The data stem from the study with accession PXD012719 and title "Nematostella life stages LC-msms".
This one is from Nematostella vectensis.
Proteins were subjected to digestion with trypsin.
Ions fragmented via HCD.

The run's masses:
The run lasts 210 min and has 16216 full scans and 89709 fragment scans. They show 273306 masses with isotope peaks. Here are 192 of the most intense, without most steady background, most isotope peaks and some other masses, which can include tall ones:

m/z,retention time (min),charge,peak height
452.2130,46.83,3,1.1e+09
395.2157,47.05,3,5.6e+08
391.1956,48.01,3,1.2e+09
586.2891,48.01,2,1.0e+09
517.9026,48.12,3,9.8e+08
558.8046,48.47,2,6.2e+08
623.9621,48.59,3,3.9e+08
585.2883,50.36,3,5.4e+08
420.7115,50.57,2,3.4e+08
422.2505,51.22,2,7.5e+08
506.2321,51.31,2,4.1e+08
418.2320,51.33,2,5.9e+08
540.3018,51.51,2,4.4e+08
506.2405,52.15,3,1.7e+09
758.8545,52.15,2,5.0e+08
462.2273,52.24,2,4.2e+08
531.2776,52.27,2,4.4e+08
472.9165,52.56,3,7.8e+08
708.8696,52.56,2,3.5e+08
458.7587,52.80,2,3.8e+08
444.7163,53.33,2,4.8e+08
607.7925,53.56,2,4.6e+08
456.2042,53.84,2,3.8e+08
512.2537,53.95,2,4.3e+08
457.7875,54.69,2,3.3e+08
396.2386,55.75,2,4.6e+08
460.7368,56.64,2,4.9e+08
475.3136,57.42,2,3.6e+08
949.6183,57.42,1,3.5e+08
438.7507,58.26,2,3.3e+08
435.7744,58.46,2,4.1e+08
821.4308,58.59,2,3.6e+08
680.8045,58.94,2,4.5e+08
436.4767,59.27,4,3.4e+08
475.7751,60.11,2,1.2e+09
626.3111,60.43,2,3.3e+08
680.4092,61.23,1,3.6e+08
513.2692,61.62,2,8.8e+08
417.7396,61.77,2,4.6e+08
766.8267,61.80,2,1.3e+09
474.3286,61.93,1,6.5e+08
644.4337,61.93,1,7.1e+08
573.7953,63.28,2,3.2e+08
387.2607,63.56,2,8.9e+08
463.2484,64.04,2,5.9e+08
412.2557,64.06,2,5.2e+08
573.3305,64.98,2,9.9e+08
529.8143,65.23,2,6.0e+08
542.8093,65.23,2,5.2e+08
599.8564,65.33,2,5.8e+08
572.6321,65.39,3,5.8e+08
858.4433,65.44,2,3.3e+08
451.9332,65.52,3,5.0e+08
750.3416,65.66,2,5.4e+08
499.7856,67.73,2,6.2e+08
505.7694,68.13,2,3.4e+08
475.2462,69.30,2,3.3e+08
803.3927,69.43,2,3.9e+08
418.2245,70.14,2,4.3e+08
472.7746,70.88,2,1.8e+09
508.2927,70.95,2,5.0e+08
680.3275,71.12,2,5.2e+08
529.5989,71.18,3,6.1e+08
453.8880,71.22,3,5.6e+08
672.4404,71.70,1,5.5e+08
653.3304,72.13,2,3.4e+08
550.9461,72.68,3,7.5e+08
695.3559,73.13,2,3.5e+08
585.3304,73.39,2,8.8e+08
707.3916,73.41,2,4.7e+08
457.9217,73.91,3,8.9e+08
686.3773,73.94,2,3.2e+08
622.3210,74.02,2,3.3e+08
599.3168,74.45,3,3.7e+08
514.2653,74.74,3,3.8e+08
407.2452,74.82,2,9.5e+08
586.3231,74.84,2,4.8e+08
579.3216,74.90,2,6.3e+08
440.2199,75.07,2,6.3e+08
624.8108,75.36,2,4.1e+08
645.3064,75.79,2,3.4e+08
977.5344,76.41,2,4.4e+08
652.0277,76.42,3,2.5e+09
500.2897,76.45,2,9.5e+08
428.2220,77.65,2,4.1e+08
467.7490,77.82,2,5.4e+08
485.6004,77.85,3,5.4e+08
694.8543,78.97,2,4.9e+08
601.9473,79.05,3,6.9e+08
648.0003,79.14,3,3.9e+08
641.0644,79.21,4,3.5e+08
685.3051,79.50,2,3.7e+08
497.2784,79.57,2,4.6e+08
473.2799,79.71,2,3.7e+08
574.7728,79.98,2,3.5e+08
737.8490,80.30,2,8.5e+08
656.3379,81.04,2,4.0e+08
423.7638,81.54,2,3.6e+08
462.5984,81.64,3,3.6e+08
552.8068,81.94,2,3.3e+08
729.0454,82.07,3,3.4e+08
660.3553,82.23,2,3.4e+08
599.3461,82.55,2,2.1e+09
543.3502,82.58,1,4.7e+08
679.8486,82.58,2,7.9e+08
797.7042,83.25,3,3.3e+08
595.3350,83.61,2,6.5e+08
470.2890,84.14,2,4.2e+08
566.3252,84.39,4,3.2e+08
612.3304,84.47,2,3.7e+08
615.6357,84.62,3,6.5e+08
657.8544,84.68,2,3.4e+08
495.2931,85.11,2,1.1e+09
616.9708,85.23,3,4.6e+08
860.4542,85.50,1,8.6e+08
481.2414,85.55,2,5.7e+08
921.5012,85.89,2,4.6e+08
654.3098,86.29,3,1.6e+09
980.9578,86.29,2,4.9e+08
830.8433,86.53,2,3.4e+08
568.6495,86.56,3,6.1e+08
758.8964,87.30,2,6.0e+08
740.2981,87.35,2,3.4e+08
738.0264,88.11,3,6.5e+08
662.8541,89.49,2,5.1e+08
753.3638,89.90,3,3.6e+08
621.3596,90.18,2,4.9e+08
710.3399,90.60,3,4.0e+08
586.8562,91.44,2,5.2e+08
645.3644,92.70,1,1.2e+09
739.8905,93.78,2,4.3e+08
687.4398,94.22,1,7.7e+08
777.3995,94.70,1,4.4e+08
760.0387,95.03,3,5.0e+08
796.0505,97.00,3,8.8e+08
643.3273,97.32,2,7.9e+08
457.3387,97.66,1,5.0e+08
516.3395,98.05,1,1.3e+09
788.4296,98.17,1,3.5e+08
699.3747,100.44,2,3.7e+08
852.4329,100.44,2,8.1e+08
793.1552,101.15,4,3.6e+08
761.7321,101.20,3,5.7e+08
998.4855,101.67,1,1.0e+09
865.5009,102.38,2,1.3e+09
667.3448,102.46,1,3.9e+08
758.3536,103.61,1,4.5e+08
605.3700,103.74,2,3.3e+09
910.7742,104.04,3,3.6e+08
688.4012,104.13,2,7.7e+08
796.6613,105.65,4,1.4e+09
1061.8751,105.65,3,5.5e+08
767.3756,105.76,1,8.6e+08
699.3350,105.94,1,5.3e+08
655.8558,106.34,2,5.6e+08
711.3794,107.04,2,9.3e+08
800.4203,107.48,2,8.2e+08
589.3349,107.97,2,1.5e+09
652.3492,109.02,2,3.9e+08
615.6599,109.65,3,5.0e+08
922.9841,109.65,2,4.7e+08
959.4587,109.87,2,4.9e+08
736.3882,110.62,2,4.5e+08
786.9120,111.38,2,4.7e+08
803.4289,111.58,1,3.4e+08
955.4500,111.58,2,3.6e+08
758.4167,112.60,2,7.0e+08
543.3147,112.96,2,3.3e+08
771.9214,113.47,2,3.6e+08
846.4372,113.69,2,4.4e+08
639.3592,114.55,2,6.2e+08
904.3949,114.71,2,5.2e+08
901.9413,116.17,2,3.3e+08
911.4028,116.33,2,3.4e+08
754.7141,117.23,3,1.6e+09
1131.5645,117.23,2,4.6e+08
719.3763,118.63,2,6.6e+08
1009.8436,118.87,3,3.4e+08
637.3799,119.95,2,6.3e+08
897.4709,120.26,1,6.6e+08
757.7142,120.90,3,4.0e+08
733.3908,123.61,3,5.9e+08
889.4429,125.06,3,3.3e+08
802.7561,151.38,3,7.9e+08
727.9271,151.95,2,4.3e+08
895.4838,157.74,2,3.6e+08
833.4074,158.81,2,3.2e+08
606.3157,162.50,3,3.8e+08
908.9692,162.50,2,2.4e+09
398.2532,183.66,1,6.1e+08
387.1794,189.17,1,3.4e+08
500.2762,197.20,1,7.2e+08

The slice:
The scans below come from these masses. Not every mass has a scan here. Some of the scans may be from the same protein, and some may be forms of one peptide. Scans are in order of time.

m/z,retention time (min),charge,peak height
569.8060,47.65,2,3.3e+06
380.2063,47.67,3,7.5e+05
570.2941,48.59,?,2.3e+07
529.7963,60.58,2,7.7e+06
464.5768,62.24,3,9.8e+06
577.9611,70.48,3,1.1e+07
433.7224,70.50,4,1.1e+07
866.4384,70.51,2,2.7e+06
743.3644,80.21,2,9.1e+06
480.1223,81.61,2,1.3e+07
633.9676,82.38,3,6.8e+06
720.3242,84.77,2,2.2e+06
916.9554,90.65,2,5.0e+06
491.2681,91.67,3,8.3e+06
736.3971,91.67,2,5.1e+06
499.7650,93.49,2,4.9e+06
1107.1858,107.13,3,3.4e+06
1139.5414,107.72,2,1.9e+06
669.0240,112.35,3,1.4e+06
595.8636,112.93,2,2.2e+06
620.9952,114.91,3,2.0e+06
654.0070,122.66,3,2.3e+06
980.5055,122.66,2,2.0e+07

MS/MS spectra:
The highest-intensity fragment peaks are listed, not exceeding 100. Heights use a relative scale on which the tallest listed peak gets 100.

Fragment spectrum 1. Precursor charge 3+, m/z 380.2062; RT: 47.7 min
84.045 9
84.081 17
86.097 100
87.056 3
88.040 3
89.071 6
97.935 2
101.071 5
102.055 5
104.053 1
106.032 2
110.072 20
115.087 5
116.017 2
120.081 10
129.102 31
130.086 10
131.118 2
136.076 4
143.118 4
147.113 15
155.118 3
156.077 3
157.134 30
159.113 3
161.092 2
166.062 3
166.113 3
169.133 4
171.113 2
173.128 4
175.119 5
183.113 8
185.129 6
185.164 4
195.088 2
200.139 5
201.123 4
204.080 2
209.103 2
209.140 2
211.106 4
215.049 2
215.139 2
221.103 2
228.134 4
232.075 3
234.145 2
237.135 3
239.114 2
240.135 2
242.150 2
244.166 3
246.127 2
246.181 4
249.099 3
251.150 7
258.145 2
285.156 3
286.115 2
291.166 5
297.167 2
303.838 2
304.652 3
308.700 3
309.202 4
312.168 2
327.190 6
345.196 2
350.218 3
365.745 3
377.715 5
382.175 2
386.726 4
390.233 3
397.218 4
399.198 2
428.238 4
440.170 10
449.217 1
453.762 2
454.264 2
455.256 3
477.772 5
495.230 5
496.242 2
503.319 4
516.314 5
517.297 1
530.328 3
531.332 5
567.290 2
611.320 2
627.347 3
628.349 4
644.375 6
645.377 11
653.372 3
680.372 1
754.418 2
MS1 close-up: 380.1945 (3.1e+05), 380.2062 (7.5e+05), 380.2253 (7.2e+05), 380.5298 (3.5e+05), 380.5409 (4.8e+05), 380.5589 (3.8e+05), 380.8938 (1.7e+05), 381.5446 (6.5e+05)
Top hit: HAAC(cam)PVLVGSK
Probability: 99%
Close rivals: none
Fragment annotation: {"147.113": "y1", "234.145": "y2", "291.166": "y3", "390.233": "y4", "503.319": "y5", "209.103": "b2", "440.170": "b4", "129.102": "y1-18", "130.086": "y1-17", "84.081": "immonium K-17", "86.097": "immonium L/I", "110.072": "immonium H"}

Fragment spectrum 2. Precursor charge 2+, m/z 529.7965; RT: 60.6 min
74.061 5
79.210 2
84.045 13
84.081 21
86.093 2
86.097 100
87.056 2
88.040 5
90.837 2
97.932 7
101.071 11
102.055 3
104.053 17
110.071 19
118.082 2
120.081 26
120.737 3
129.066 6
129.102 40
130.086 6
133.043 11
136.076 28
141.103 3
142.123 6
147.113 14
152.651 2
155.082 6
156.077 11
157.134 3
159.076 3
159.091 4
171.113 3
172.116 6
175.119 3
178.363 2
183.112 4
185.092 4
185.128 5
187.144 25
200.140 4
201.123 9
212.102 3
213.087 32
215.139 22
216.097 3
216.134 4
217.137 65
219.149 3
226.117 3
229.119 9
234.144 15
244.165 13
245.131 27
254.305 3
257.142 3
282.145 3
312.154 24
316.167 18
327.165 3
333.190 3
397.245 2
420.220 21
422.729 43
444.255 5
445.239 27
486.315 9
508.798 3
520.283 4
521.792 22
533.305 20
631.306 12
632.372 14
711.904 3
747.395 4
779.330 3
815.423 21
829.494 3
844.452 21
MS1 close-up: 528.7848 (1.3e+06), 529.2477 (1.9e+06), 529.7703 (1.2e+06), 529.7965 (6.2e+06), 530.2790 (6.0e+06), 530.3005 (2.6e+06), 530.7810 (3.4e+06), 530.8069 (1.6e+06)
Top hit: LTPDVISTGR
Probability: 99%
Close rivals: none
Fragment annotation: {"175.119": "y1", "333.190": "y3", "420.220": "y4", "533.305": "y5", "632.372": "y6", "747.395": "y7", "844.452": "y8", "422.729": "y8^2", "215.139": "b2", "187.144": "a2", "312.154": "internal-PDV", "74.061": "immonium T", "86.097": "immonium L/I", "88.040": "immonium D"}
Further peaks fit a co-eluting peptide: MLAIADPNSK, 2+, precursor 530.28. Ions: y1 147.113, y2 234.144, b2 245.131, b3 316.167, y4 445.239, y6 631.306, y8 815.423

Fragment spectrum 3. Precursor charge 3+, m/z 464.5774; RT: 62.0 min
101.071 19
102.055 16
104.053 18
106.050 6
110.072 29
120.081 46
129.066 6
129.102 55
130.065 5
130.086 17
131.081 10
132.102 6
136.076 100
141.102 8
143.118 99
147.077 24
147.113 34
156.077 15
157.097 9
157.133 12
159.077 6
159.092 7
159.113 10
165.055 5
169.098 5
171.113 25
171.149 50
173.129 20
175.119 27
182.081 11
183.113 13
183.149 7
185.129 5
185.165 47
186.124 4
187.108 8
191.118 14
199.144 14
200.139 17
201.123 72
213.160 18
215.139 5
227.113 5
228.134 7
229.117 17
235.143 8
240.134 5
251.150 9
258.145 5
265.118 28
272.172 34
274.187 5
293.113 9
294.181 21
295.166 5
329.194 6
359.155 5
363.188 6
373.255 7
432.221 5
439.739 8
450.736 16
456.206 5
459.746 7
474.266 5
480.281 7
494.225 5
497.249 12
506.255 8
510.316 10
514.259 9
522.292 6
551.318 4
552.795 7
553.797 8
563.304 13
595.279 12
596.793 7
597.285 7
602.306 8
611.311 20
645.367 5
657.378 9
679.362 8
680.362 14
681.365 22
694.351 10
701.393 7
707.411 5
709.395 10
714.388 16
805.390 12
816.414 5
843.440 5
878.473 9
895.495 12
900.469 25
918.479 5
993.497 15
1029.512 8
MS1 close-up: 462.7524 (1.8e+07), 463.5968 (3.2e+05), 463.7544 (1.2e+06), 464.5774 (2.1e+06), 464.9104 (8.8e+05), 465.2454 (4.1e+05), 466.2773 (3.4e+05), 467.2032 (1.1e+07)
Top hit: AVDLDGNGKVEFK
Probability: 99%
Close rivals: none
Fragment annotation: {"147.113": "y1", "294.181": "y2", "522.292": "y4", "707.411": "y6", "878.473": "y8", "439.739": "y8^2", "993.497": "y9", "497.249": "y9^2", "553.797": "y10^2", "611.311": "y11^2", "171.113": "b2", "514.259": "b5", "129.102": "y1-18", "130.086": "y1-17", "602.306": "y11-18^2", "143.118": "a2", "258.145": "a3", "102.055": "immonium E", "120.081": "immonium F"}

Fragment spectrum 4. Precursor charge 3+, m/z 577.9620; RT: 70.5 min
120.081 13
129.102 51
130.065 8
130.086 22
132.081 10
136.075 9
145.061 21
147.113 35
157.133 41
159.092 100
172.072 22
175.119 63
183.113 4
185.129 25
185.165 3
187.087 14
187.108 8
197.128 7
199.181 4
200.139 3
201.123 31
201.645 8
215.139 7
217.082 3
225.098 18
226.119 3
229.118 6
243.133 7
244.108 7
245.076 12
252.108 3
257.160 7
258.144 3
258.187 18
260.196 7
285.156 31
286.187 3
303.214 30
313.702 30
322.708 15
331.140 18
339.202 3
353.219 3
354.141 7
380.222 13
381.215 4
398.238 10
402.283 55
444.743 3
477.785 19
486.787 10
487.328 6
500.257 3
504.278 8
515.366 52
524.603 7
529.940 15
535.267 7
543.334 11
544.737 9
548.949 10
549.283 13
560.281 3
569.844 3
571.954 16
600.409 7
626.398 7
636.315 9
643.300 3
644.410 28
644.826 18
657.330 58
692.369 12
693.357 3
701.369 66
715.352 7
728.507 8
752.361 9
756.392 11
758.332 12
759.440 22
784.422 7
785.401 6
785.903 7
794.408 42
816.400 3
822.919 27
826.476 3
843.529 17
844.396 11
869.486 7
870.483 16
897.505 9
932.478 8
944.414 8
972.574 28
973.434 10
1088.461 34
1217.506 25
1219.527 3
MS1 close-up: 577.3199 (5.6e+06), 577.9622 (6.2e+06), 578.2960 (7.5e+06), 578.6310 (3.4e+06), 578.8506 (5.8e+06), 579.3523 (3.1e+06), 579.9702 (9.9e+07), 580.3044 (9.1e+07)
Top hit: SGWLRDEEDELVKR
Probability: 99%
Close rivals: none
Fragment annotation: {"175.119": "y1", "303.214": "y2", "402.283": "y3", "201.645": "y3^2", "515.366": "y4", "258.187": "y4^2", "644.410": "y5", "322.708": "y5^2", "759.440": "y6", "380.222": "y6^2", "444.743": "y7^2", "644.826": "y10^2", "701.369": "y11^2", "794.408": "y12^2", "529.940": "y12^3", "822.919": "y13^2", "548.949": "y13^3", "145.061": "b2", "331.140": "b3", "715.352": "b6", "844.396": "b7", "973.434": "b8", "1088.461": "b9", "544.737": "b9^2", "1217.506": "b10", "286.187": "y2-17", "626.398": "y5-18", "313.702": "y5-18^2", "500.257": "y8-18^2", "636.315": "y10-17^2", "692.369": "y11-18^2", "785.401": "y12-18^2", "785.903": "y12-17^2", "816.400": "a7", "571.954": "p-18^3", "215.139": "internal-EL-28", "217.082": "internal-DE-28", "243.133": "internal-EL", "244.108": "internal-GW", "245.076": "internal-DE", "159.092": "immonium W", "549.283": "y13^3 13C"}

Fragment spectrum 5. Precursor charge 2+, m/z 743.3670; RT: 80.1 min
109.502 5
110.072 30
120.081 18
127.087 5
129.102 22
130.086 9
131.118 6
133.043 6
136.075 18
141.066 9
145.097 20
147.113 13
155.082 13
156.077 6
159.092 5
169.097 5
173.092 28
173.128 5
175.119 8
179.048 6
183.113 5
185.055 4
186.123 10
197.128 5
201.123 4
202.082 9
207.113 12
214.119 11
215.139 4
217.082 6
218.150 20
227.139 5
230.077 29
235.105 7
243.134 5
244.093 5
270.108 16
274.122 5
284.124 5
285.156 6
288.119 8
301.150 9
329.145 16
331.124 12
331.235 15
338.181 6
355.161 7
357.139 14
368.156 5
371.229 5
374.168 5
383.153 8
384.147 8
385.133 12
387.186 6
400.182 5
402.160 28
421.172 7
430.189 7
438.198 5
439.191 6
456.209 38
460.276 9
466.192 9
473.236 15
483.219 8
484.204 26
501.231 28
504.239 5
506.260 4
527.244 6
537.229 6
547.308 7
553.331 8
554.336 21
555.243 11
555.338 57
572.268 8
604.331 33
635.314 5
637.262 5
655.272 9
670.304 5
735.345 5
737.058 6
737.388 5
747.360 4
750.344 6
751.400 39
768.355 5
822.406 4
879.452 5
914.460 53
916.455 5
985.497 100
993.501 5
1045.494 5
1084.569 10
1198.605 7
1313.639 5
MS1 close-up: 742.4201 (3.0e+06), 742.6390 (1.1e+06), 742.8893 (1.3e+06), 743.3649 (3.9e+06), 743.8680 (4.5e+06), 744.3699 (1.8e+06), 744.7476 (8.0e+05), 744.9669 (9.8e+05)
Top hit: ATDNVAYFGSEIAK
Probability: 99%
Close rivals: none
Fragment annotation: {"147.113": "y1", "218.150": "y2", "331.235": "y3", "460.276": "y4", "547.308": "y5", "604.331": "y6", "751.400": "y7", "914.460": "y8", "985.497": "y9", "1084.569": "y10", "1198.605": "y11", "1313.639": "y12", "173.092": "b2", "288.119": "b3", "402.160": "b4", "501.231": "b5", "572.268": "b6", "129.102": "y1-18", "130.086": "y1-17", "201.123": "y2-17", "155.082": "b2-18", "270.108": "b3-18", "385.133": "b4-17", "483.219": "b5-18", "484.204": "b5-17", "555.243": "b6-17", "145.097": "a2", "374.168": "a4", "473.236": "a5", "186.123": "internal-NV-28", "202.082": "internal-DN-28", "214.119": "internal-NV", "215.139": "internal-EI-28", "217.082": "internal-TD", "230.077": "internal-DN", "243.134": "internal-EI", "285.156": "internal-NVA", "329.145": "internal-DNV", "331.124": "internal-TDN", "387.186": "internal-GSEI", "400.182": "internal-DNVA", "421.172": "internal-FGSE", "120.081": "immonium F", "136.075": "immonium Y"}

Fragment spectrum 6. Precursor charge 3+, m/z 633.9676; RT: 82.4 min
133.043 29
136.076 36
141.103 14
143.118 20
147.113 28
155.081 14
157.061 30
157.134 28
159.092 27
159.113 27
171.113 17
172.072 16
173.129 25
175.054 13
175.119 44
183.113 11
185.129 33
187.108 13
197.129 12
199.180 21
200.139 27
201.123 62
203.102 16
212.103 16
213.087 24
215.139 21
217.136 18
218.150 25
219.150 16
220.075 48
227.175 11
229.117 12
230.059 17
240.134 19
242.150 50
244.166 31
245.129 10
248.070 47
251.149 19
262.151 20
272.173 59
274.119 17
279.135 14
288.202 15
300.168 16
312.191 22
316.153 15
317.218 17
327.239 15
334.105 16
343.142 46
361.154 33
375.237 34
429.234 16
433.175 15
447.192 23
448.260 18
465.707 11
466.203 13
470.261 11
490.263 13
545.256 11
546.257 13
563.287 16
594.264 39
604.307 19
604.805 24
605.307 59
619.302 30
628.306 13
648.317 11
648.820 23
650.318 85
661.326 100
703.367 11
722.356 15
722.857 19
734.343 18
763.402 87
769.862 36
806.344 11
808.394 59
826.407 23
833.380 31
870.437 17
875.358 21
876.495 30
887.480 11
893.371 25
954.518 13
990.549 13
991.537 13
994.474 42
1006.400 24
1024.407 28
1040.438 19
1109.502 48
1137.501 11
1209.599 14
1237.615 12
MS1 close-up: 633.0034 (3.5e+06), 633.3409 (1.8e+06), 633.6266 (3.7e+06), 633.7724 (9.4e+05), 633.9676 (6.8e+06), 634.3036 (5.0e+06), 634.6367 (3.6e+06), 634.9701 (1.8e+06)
Top hit: VEHNNPDSMLLSDMVAK
Probability: 99%
Close rivals: none
Fragment annotation: {"147.113": "y1", "218.150": "y2", "317.218": "y3", "159.113": "y3^2", "448.260": "y4", "563.287": "y5", "650.318": "y6", "763.402": "y7", "876.495": "y8", "1209.599": "y11", "229.117": "b2", "594.264": "b5", "806.344": "b7", "893.371": "b8", "447.192": "b8^2", "1024.407": "b9", "1137.501": "b10", "200.139": "y2-18", "546.257": "y5-17", "875.358": "b8-18", "1006.400": "b9-18", "201.123": "a2", "1109.502": "a10", "316.153": "internal-LSD", "334.105": "internal-DSM", "429.234": "internal-LLSD", "433.175": "internal-SDMV"}

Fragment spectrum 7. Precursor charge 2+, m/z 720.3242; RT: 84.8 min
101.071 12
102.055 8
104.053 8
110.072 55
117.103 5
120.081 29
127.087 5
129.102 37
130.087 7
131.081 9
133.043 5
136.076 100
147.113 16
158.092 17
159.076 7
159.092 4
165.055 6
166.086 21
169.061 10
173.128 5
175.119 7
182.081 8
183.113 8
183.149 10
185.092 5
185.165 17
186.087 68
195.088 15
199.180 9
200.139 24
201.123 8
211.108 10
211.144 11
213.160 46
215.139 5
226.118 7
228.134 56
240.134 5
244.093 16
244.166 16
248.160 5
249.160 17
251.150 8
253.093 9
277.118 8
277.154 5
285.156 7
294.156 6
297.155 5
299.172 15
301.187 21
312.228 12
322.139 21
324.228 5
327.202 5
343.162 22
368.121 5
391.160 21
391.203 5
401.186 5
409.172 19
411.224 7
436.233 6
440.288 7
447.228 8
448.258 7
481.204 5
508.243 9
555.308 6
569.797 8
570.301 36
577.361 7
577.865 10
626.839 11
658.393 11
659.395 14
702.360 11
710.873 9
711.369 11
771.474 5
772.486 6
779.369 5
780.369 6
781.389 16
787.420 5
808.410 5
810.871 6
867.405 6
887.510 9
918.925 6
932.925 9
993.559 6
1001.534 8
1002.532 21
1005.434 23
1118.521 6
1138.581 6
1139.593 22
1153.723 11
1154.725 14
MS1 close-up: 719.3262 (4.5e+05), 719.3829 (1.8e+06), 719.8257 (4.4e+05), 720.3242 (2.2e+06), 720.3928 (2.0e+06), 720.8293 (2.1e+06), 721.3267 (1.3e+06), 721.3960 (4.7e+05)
Top hit: SAYLSNDMFYTK
Probability: 90%
Close rivals: none
Fragment annotation: {"147.113": "y1", "248.160": "y2", "411.224": "y3", "1005.434": "y8", "1118.521": "y9", "159.076": "b2", "322.139": "b3", "129.102": "y1-18", "130.087": "y1-17", "131.081": "a2", "104.053": "immonium M", "120.081": "immonium F", "136.076": "immonium Y"}

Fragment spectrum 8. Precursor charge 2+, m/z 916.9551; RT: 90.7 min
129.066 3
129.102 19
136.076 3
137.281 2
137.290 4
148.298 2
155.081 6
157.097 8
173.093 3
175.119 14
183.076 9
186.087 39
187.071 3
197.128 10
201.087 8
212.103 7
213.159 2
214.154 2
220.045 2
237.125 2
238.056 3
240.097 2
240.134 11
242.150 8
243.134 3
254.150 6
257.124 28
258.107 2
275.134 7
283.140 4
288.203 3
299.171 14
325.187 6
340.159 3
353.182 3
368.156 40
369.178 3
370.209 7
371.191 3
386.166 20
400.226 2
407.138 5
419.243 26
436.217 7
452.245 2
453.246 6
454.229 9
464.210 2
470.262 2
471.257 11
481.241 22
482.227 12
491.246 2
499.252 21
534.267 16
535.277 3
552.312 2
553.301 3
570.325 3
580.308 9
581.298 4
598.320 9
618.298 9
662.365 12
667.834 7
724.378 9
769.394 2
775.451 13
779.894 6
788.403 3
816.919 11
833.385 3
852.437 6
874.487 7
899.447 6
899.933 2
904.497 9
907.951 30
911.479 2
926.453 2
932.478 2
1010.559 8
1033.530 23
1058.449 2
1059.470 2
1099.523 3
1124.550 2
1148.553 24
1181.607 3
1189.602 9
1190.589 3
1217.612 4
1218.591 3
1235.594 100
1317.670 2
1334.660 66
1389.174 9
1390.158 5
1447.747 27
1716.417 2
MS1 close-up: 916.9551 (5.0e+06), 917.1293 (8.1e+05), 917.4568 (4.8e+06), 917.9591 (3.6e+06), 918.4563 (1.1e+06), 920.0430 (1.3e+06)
Top hit: EAGQLVSDEELKDMIR
Probability: 99%
Close rivals: none
Fragment annotation: {"175.119": "y1", "288.203": "y2", "419.243": "y3", "534.267": "y4", "662.365": "y5", "775.451": "y6", "904.497": "y7", "1033.530": "y8", "1148.553": "y9", "1235.594": "y10", "618.298": "y10^2", "1334.660": "y11", "667.834": "y11^2", "1447.747": "y12", "724.378": "y12^2", "788.403": "y13^2", "816.919": "y14^2", "852.437": "y15^2", "201.087": "b2", "258.107": "b3", "386.166": "b4", "499.252": "b5", "598.320": "b6", "1058.449": "b10", "779.894": "y13-17^2", "183.076": "b2-18", "240.097": "b3-18", "368.156": "b4-18", "481.241": "b5-18", "482.227": "b5-17", "580.308": "b6-18", "581.298": "b6-17", "173.093": "a2", "471.257": "a5", "570.325": "a6", "907.951": "p-18^2", "129.066": "internal-AG", "186.087": "internal-GQ", "213.159": "internal-LV", "214.154": "internal-QL-28", "242.150": "internal-QL", "243.134": "internal-EL", "257.124": "internal-AGQ", "299.171": "internal-GQL", "370.209": "internal-AGQL"}

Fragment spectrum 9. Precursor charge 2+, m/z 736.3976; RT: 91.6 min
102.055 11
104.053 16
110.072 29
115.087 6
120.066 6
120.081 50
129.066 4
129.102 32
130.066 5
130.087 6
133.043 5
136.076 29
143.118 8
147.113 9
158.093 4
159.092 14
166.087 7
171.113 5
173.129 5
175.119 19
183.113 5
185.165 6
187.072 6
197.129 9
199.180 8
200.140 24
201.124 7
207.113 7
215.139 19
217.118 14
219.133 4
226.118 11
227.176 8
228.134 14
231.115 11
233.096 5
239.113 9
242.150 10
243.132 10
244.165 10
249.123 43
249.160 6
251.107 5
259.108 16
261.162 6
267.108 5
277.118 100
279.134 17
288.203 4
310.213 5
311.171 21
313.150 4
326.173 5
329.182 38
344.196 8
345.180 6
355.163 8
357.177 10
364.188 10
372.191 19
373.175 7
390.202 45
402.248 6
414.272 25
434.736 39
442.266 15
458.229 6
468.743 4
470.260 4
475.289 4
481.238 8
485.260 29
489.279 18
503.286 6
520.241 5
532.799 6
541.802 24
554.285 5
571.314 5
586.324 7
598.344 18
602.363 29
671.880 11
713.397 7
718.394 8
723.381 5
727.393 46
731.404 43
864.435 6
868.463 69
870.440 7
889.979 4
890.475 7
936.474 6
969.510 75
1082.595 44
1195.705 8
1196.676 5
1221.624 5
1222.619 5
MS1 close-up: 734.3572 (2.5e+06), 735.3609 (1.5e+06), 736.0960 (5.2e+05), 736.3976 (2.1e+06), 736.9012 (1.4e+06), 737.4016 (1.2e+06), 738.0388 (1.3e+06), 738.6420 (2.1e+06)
Top hit: EFILTHELSNLR
Probability: 99%
Close rivals: none
Fragment annotation: {"175.119": "y1", "288.203": "y2", "402.248": "y3", "489.279": "y4", "602.363": "y5", "731.404": "y6", "868.463": "y7", "434.736": "y7^2", "969.510": "y8", "485.260": "y8^2", "1082.595": "y9", "541.802": "y9^2", "598.344": "y10^2", "671.880": "y11^2", "277.118": "b2", "390.202": "b3", "503.286": "b4", "870.440": "b7", "158.093": "y1-17", "713.397": "y6-18", "532.799": "y9-18^2", "259.108": "b2-18", "372.191": "b3-18", "586.324": "b5-18", "723.381": "b6-18", "102.055": "a1", "249.123": "a2", "475.289": "a4", "727.393": "p-18^2", "173.129": "internal-LS-28", "183.113": "internal-LS-18", "197.129": "internal-LT-18", "199.180": "internal-IL-28", "200.140": "internal-NL-28", "201.124": "internal-LS", "215.139": "internal-LT", "227.176": "internal-IL", "228.134": "internal-NL", "239.113": "internal-TH", "243.132": "internal-EL", "261.162": "internal-FI", "267.108": "internal-HE", "481.238": "internal-LTHE", "110.072": "immonium H", "120.081": "immonium F"}

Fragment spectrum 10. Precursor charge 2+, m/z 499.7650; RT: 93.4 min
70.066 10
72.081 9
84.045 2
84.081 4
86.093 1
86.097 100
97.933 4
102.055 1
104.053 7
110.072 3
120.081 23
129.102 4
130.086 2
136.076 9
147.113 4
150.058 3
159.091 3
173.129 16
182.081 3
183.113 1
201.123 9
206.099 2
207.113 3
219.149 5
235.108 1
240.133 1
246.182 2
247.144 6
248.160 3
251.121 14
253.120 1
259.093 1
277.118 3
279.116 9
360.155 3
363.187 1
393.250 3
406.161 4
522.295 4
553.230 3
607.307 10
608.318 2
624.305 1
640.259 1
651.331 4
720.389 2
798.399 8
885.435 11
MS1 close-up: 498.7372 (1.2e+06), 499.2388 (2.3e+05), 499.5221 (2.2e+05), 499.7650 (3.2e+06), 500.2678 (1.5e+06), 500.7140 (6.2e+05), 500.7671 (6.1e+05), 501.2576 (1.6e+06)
Top hit: ISFEEFVK
Probability: 99%
Close rivals: none
Fragment annotation: {"147.113": "y1", "246.182": "y2", "393.250": "y3", "522.295": "y4", "651.331": "y5", "798.399": "y6", "885.435": "y7", "201.123": "b2", "129.102": "y1-18", "130.086": "y1-17", "183.113": "b2-18", "173.129": "a2", "207.113": "internal-SF-28", "219.149": "internal-FV-28", "235.108": "internal-SF", "247.144": "internal-FV", "259.093": "internal-EE", "277.118": "internal-FE", "406.161": "internal-FEE", "553.230": "internal-FEEF", "72.081": "immonium V", "84.045": "immonium E-18", "84.081": "immonium K-17", "86.097": "immonium L/I", "102.055": "immonium E", "120.081": "immonium F"}

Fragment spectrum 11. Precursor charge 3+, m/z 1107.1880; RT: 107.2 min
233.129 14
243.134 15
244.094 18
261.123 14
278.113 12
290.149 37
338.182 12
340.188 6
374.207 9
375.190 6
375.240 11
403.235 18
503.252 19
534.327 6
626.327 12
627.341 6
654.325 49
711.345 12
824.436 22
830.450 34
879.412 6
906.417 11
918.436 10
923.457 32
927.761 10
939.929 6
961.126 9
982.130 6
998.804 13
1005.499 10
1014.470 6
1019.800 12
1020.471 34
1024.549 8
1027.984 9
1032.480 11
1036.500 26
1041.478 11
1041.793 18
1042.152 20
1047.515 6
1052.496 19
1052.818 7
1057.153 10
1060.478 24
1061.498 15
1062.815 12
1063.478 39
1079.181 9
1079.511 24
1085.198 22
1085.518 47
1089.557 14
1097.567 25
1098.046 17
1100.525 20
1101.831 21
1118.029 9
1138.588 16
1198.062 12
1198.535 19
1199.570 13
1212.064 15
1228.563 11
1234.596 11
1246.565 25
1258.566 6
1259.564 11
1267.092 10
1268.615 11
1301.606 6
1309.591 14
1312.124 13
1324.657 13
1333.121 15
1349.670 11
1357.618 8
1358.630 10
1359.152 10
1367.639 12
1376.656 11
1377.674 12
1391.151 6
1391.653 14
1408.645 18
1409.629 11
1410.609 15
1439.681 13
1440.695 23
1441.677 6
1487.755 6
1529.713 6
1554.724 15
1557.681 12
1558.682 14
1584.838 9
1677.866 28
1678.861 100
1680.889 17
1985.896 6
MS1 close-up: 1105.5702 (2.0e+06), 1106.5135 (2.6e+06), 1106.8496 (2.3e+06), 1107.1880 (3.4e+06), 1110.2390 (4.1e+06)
Top hit: unidentified

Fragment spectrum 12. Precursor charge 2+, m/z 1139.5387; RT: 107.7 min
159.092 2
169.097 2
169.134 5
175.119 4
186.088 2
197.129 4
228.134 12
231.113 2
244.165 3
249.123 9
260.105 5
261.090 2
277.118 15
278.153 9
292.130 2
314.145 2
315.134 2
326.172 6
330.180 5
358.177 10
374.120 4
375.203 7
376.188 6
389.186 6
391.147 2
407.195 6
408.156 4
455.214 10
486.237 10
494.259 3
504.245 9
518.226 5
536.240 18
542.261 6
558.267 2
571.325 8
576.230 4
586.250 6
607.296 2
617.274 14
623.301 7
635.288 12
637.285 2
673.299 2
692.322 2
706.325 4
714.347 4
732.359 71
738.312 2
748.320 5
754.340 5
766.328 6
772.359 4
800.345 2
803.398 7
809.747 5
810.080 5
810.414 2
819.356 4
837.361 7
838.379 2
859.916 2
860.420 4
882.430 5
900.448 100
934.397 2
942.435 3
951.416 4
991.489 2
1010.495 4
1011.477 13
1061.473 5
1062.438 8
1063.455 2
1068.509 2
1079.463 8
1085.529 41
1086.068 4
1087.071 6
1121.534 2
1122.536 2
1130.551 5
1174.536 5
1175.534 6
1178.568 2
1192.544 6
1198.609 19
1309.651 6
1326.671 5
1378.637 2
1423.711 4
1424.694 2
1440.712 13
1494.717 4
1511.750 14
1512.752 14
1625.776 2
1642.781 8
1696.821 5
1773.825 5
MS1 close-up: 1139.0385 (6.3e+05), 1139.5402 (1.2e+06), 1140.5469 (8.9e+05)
Top hit: EFVQMMANQLGQPAPVEEMK at M+1
Probability: 99%
Close rivals: none
Fragment annotation: {"278.153": "y2", "407.195": "y3", "536.240": "y4", "732.359": "y6", "803.398": "y7", "900.448": "y8", "1085.529": "y10", "1198.609": "y11", "1326.671": "y12", "1440.712": "y13", "1511.750": "y14", "1773.825": "y16", "277.118": "b2", "376.188": "b3", "504.245": "b4", "635.288": "b5", "766.328": "b6", "837.361": "b7", "951.416": "b8", "1079.463": "b9", "1192.544": "b10", "1642.781": "b15", "389.186": "y3-18", "518.226": "y4-18", "714.347": "y6-18", "882.430": "y8-18", "1010.495": "y9-18", "1011.477": "y9-17", "1068.509": "y10-17", "1309.651": "y12-17", "1494.717": "y14-17", "942.435": "y17-18^2", "358.177": "b3-18", "486.237": "b4-18", "617.274": "b5-18", "748.320": "b6-18", "819.356": "b7-18", "1062.438": "b9-17", "1174.536": "b10-18", "1175.534": "b10-17", "249.123": "a2", "169.097": "internal-PA", "169.134": "internal-PV-28", "186.088": "internal-AN", "197.129": "internal-PV", "228.134": "internal-VQ", "260.105": "internal-QM", "261.090": "internal-EM", "314.145": "internal-ANQ", "326.172": "internal-PVE", "375.203": "internal-FVQ", "391.147": "internal-QMM", "455.214": "internal-PVEE", "494.259": "internal-PAPVE", "586.250": "internal-PVEEM", "623.301": "internal-PAPVEE", "1512.752": "y14 13C"}

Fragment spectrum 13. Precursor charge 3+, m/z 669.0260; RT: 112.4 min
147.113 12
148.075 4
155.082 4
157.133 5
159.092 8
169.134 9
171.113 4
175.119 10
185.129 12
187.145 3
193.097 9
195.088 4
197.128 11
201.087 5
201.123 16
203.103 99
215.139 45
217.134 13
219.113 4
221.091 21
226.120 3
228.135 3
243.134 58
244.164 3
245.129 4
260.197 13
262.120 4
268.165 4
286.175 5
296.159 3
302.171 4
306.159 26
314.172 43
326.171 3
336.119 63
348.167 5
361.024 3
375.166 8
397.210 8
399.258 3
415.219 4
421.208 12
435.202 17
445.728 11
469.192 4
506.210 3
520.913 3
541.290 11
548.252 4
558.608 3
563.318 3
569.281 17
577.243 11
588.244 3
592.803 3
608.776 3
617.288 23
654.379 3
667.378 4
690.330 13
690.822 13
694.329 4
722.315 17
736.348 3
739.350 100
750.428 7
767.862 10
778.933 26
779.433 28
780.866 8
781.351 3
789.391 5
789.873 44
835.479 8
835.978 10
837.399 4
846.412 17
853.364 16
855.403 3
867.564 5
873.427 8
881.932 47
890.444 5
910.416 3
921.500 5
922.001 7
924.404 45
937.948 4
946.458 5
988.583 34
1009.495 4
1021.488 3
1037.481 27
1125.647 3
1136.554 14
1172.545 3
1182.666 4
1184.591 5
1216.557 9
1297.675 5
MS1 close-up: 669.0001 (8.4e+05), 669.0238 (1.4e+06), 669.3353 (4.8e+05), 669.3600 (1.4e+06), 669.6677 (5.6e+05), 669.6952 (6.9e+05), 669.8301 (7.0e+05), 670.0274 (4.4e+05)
Top hit: YGDIGGFLGHPVNSFALIK
Probability: 99%
Close rivals: none
Fragment annotation: {"147.113": "y1", "260.197": "y2", "187.145": "y3^2", "988.583": "y9", "1125.647": "y10", "563.318": "y10^2", "1182.666": "y11", "750.428": "y14^2", "778.933": "y15^2", "835.479": "y16^2", "921.500": "y18^2", "221.091": "b2", "336.119": "b3", "873.427": "b17^2", "193.097": "a2", "779.433": "y15^2 13C", "835.978": "y16^2 13C", "922.001": "y18^2 13C"}

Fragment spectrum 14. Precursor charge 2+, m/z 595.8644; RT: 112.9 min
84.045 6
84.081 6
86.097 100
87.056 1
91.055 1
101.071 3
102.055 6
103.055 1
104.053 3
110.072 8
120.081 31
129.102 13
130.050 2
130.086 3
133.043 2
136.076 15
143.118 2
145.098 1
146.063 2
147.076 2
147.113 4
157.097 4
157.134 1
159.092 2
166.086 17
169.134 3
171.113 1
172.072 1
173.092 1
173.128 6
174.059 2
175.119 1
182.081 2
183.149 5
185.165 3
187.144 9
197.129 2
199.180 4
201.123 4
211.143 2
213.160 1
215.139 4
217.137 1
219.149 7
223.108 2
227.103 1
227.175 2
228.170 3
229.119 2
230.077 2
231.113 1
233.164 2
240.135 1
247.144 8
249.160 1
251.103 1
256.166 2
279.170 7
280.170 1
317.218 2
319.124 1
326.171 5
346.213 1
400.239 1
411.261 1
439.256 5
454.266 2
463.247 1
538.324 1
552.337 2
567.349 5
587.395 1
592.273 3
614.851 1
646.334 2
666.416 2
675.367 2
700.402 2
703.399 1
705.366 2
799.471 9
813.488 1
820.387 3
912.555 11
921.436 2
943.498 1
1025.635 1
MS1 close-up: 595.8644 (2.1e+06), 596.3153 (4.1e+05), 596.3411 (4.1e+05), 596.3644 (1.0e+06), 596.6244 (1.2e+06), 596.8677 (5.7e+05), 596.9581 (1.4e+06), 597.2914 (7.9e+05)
Top hit: VFVKPEVLIF
Probability: 98%
Close rivals: none
Fragment annotation: {"166.086": "y1", "279.170": "y2", "247.144": "b2", "346.213": "b3", "700.402": "b6", "799.471": "b7", "400.239": "b7^2", "912.555": "b8", "1025.635": "b9", "219.149": "a2", "185.165": "internal-VL-28", "199.180": "internal-LI-28", "201.123": "internal-EV-28", "213.160": "internal-VL", "227.103": "internal-PE", "227.175": "internal-LI", "228.170": "internal-VK", "229.119": "internal-EV", "326.171": "internal-PEV", "439.256": "internal-PEVL", "454.266": "internal-VKPE", "552.337": "internal-PEVLI", "84.045": "immonium E-18", "84.081": "immonium K-17", "86.097": "immonium L/I", "102.055": "immonium E", "120.081": "immonium F"}

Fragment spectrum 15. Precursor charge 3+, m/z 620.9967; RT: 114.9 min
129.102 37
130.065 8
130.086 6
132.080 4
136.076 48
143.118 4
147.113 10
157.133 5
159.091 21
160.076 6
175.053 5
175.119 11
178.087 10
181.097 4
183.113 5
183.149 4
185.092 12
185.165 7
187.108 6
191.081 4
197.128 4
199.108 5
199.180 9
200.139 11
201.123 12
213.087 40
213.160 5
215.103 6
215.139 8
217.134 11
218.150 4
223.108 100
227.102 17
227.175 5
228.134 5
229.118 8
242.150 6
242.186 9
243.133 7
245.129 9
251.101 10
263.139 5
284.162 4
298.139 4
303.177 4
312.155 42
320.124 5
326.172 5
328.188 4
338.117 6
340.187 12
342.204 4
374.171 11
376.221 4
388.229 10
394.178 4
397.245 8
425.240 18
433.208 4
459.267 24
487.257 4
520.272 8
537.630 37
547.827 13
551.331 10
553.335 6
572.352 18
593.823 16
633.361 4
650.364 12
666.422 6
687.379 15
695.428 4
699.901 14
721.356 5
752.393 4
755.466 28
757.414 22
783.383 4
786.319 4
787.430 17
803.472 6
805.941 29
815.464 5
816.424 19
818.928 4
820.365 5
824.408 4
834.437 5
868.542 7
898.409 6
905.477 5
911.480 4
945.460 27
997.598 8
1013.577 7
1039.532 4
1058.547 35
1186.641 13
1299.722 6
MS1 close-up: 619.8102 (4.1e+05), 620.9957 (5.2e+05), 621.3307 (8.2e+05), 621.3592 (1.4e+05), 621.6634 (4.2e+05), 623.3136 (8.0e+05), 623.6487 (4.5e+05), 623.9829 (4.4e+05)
Top hit: SYPDVLKLEEDLANVR
Probability: 99%
Close rivals: none
Fragment annotation: {"175.119": "y1", "388.229": "y3", "459.267": "y4", "572.352": "y5", "687.379": "y6", "816.424": "y7", "945.460": "y8", "1058.547": "y9", "1186.641": "y10", "593.823": "y10^2", "1299.722": "y11", "650.364": "y11^2", "699.901": "y12^2", "757.414": "y13^2", "805.941": "y14^2", "537.630": "y14^3", "251.101": "b2", "223.108": "a2", "312.155": "internal-PDV", "328.188": "internal-DVL", "425.240": "internal-PDVL", "553.335": "internal-PDVLK", "666.422": "internal-PDVLKL", "136.076": "immonium Y"}

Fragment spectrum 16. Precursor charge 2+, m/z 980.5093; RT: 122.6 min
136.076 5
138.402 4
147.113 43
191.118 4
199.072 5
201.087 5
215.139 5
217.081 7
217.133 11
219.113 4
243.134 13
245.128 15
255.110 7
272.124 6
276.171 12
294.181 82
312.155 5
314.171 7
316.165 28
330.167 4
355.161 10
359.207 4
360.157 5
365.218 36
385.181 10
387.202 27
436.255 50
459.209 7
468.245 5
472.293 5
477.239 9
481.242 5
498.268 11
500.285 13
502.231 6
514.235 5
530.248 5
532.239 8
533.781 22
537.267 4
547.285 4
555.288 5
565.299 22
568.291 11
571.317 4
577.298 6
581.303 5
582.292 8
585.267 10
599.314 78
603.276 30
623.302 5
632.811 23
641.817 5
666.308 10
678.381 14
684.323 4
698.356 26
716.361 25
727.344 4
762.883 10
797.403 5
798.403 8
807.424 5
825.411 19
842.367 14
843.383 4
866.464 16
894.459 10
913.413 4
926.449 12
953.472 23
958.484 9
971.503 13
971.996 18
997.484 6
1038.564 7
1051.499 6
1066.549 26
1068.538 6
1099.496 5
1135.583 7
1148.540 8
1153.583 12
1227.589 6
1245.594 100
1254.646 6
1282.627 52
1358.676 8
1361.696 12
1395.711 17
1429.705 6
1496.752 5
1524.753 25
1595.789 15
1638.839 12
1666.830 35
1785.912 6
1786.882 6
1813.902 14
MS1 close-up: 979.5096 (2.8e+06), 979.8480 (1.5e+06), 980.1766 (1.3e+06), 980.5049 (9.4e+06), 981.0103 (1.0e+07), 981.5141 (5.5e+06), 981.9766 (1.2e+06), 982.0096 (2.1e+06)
Top hit: (ac)-ADRLTPEQLSEIEAAFK
Probability: 99%
Close rivals: none
Fragment annotation: {"147.113": "y1", "294.181": "y2", "365.218": "y3", "436.255": "y4", "565.299": "y5", "678.381": "y6", "807.424": "y7", "894.459": "y8", "1361.696": "y12", "866.464": "y15^2", "385.181": "b3", "498.268": "b4", "599.314": "b5", "825.411": "b7", "953.472": "b8", "477.239": "b8^2", "1066.549": "b9", "533.781": "b9^2", "1153.583": "b10", "577.298": "b10^2", "1282.627": "b11", "641.817": "b11^2", "1395.711": "b12", "698.356": "b12^2", "1524.753": "b13", "762.883": "b13^2", "1595.789": "b14", "798.403": "b14^2", "1666.830": "b15", "1813.902": "b16", "276.171": "y2-18", "547.285": "y5-18", "481.242": "b4-17", "581.303": "b5-18", "582.292": "b5-17", "568.291": "b10-18^2", "632.811": "b11-18^2", "201.087": "a2", "571.317": "a5", "1038.564": "a9", "1496.752": "a13", "1638.839": "a15", "1785.912": "a16", "971.503": "p-18^2", "971.996": "p-17^2", "191.118": "internal-AF-28", "199.072": "internal-SE-18", "215.139": "internal-LT", "217.081": "internal-SE", "219.113": "internal-AF", "243.134": "internal-EI", "272.124": "internal-EAA", "312.155": "internal-LSE-18", "314.171": "internal-IEA", "330.167": "internal-LSE", "355.161": "internal-PEQ", "459.209": "internal-SEIE", "468.245": "internal-PEQL", "684.323": "internal-PEQLSE"}

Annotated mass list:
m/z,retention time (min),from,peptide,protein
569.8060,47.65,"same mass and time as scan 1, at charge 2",HAAC(cam)PVLVGSK,procollagen-proline 4-dioxygenase (A7SJ24)
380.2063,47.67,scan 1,HAAC(cam)PVLVGSK,procollagen-proline 4-dioxygenase (A7SJ24)
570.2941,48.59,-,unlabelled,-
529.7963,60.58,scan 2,LTPDVISTGR,procollagen-proline 4-dioxygenase (A7SJ24)
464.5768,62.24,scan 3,AVDLDGNGKVEFK,EF-hand domain-containing protein (A7RRE8)
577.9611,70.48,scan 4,SGWLRDEEDELVKR,procollagen-proline 4-dioxygenase (A7SJ24)
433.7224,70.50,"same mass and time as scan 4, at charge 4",SGWLRDEEDELVKR,procollagen-proline 4-dioxygenase (A7SJ24)
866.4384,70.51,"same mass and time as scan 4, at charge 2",SGWLRDEEDELVKR,procollagen-proline 4-dioxygenase (A7SJ24)
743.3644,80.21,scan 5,ATDNVAYFGSEIAK,procollagen-proline 4-dioxygenase (A7SJ24)
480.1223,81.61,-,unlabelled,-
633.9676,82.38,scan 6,VEHNNPDSMLLSDMVAK,v1g215604
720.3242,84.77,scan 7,SAYLSNDMFYTK,procollagen-proline 4-dioxygenase (A7SJ24)
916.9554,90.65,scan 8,EAGQLVSDEELKDMIR,EF-hand domain-containing protein (A7RRE8)
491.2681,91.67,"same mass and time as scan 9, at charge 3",EFILTHELSNLR,v1g215604
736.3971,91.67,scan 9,EFILTHELSNLR,v1g215604
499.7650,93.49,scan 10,ISFEEFVK,EF-hand domain-containing protein (A7RRE8)
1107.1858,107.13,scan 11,unlabelled,-
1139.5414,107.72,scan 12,EFVQMMANQLGQPAPVEEMK at M+1,EF-hand domain-containing protein (A7RRE8)
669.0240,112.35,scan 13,YGDIGGFLGHPVNSFALIK,procollagen-proline 4-dioxygenase (A7SJ24)
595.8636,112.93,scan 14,VFVKPEVLIF,procollagen-proline 4-dioxygenase (A7SJ24)
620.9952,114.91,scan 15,SYPDVLKLEEDLANVR,Uncharacterized protein (A7STU3)
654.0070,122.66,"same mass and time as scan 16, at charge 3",(ac)-ADRLTPEQLSEIEAAFK,EF-hand domain-containing protein (A7RRE8)
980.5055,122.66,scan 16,(ac)-ADRLTPEQLSEIEAAFK,EF-hand domain-containing protein (A7RRE8)

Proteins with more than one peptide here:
- Scans 1, 2, 4, 5, 7, 13 and 14: 7 peptides of procollagen-proline 4-dioxygenase (NEMVEDRAFT_v1g120225, A7SJ24). These scans cover residues 43-61, 115-124, 145-156, 214-227, 306-315, 380-393 and 496-506 of its 541 residues.
- Scans 3, 8, 10, 12 and 16: 5 peptides of EF-hand domain-containing protein (NEMVEDRAFT_v1g161862, A7RRE8). These scans cover residues 2-18, 39-87 and 141-148 of its 154 residues.
- Scans 6 and 9: 2 peptides of Elongation factor Ts, mitochondrial (v1g215604, A7SPW6). These scans cover residues 130-158 of its 291 residues.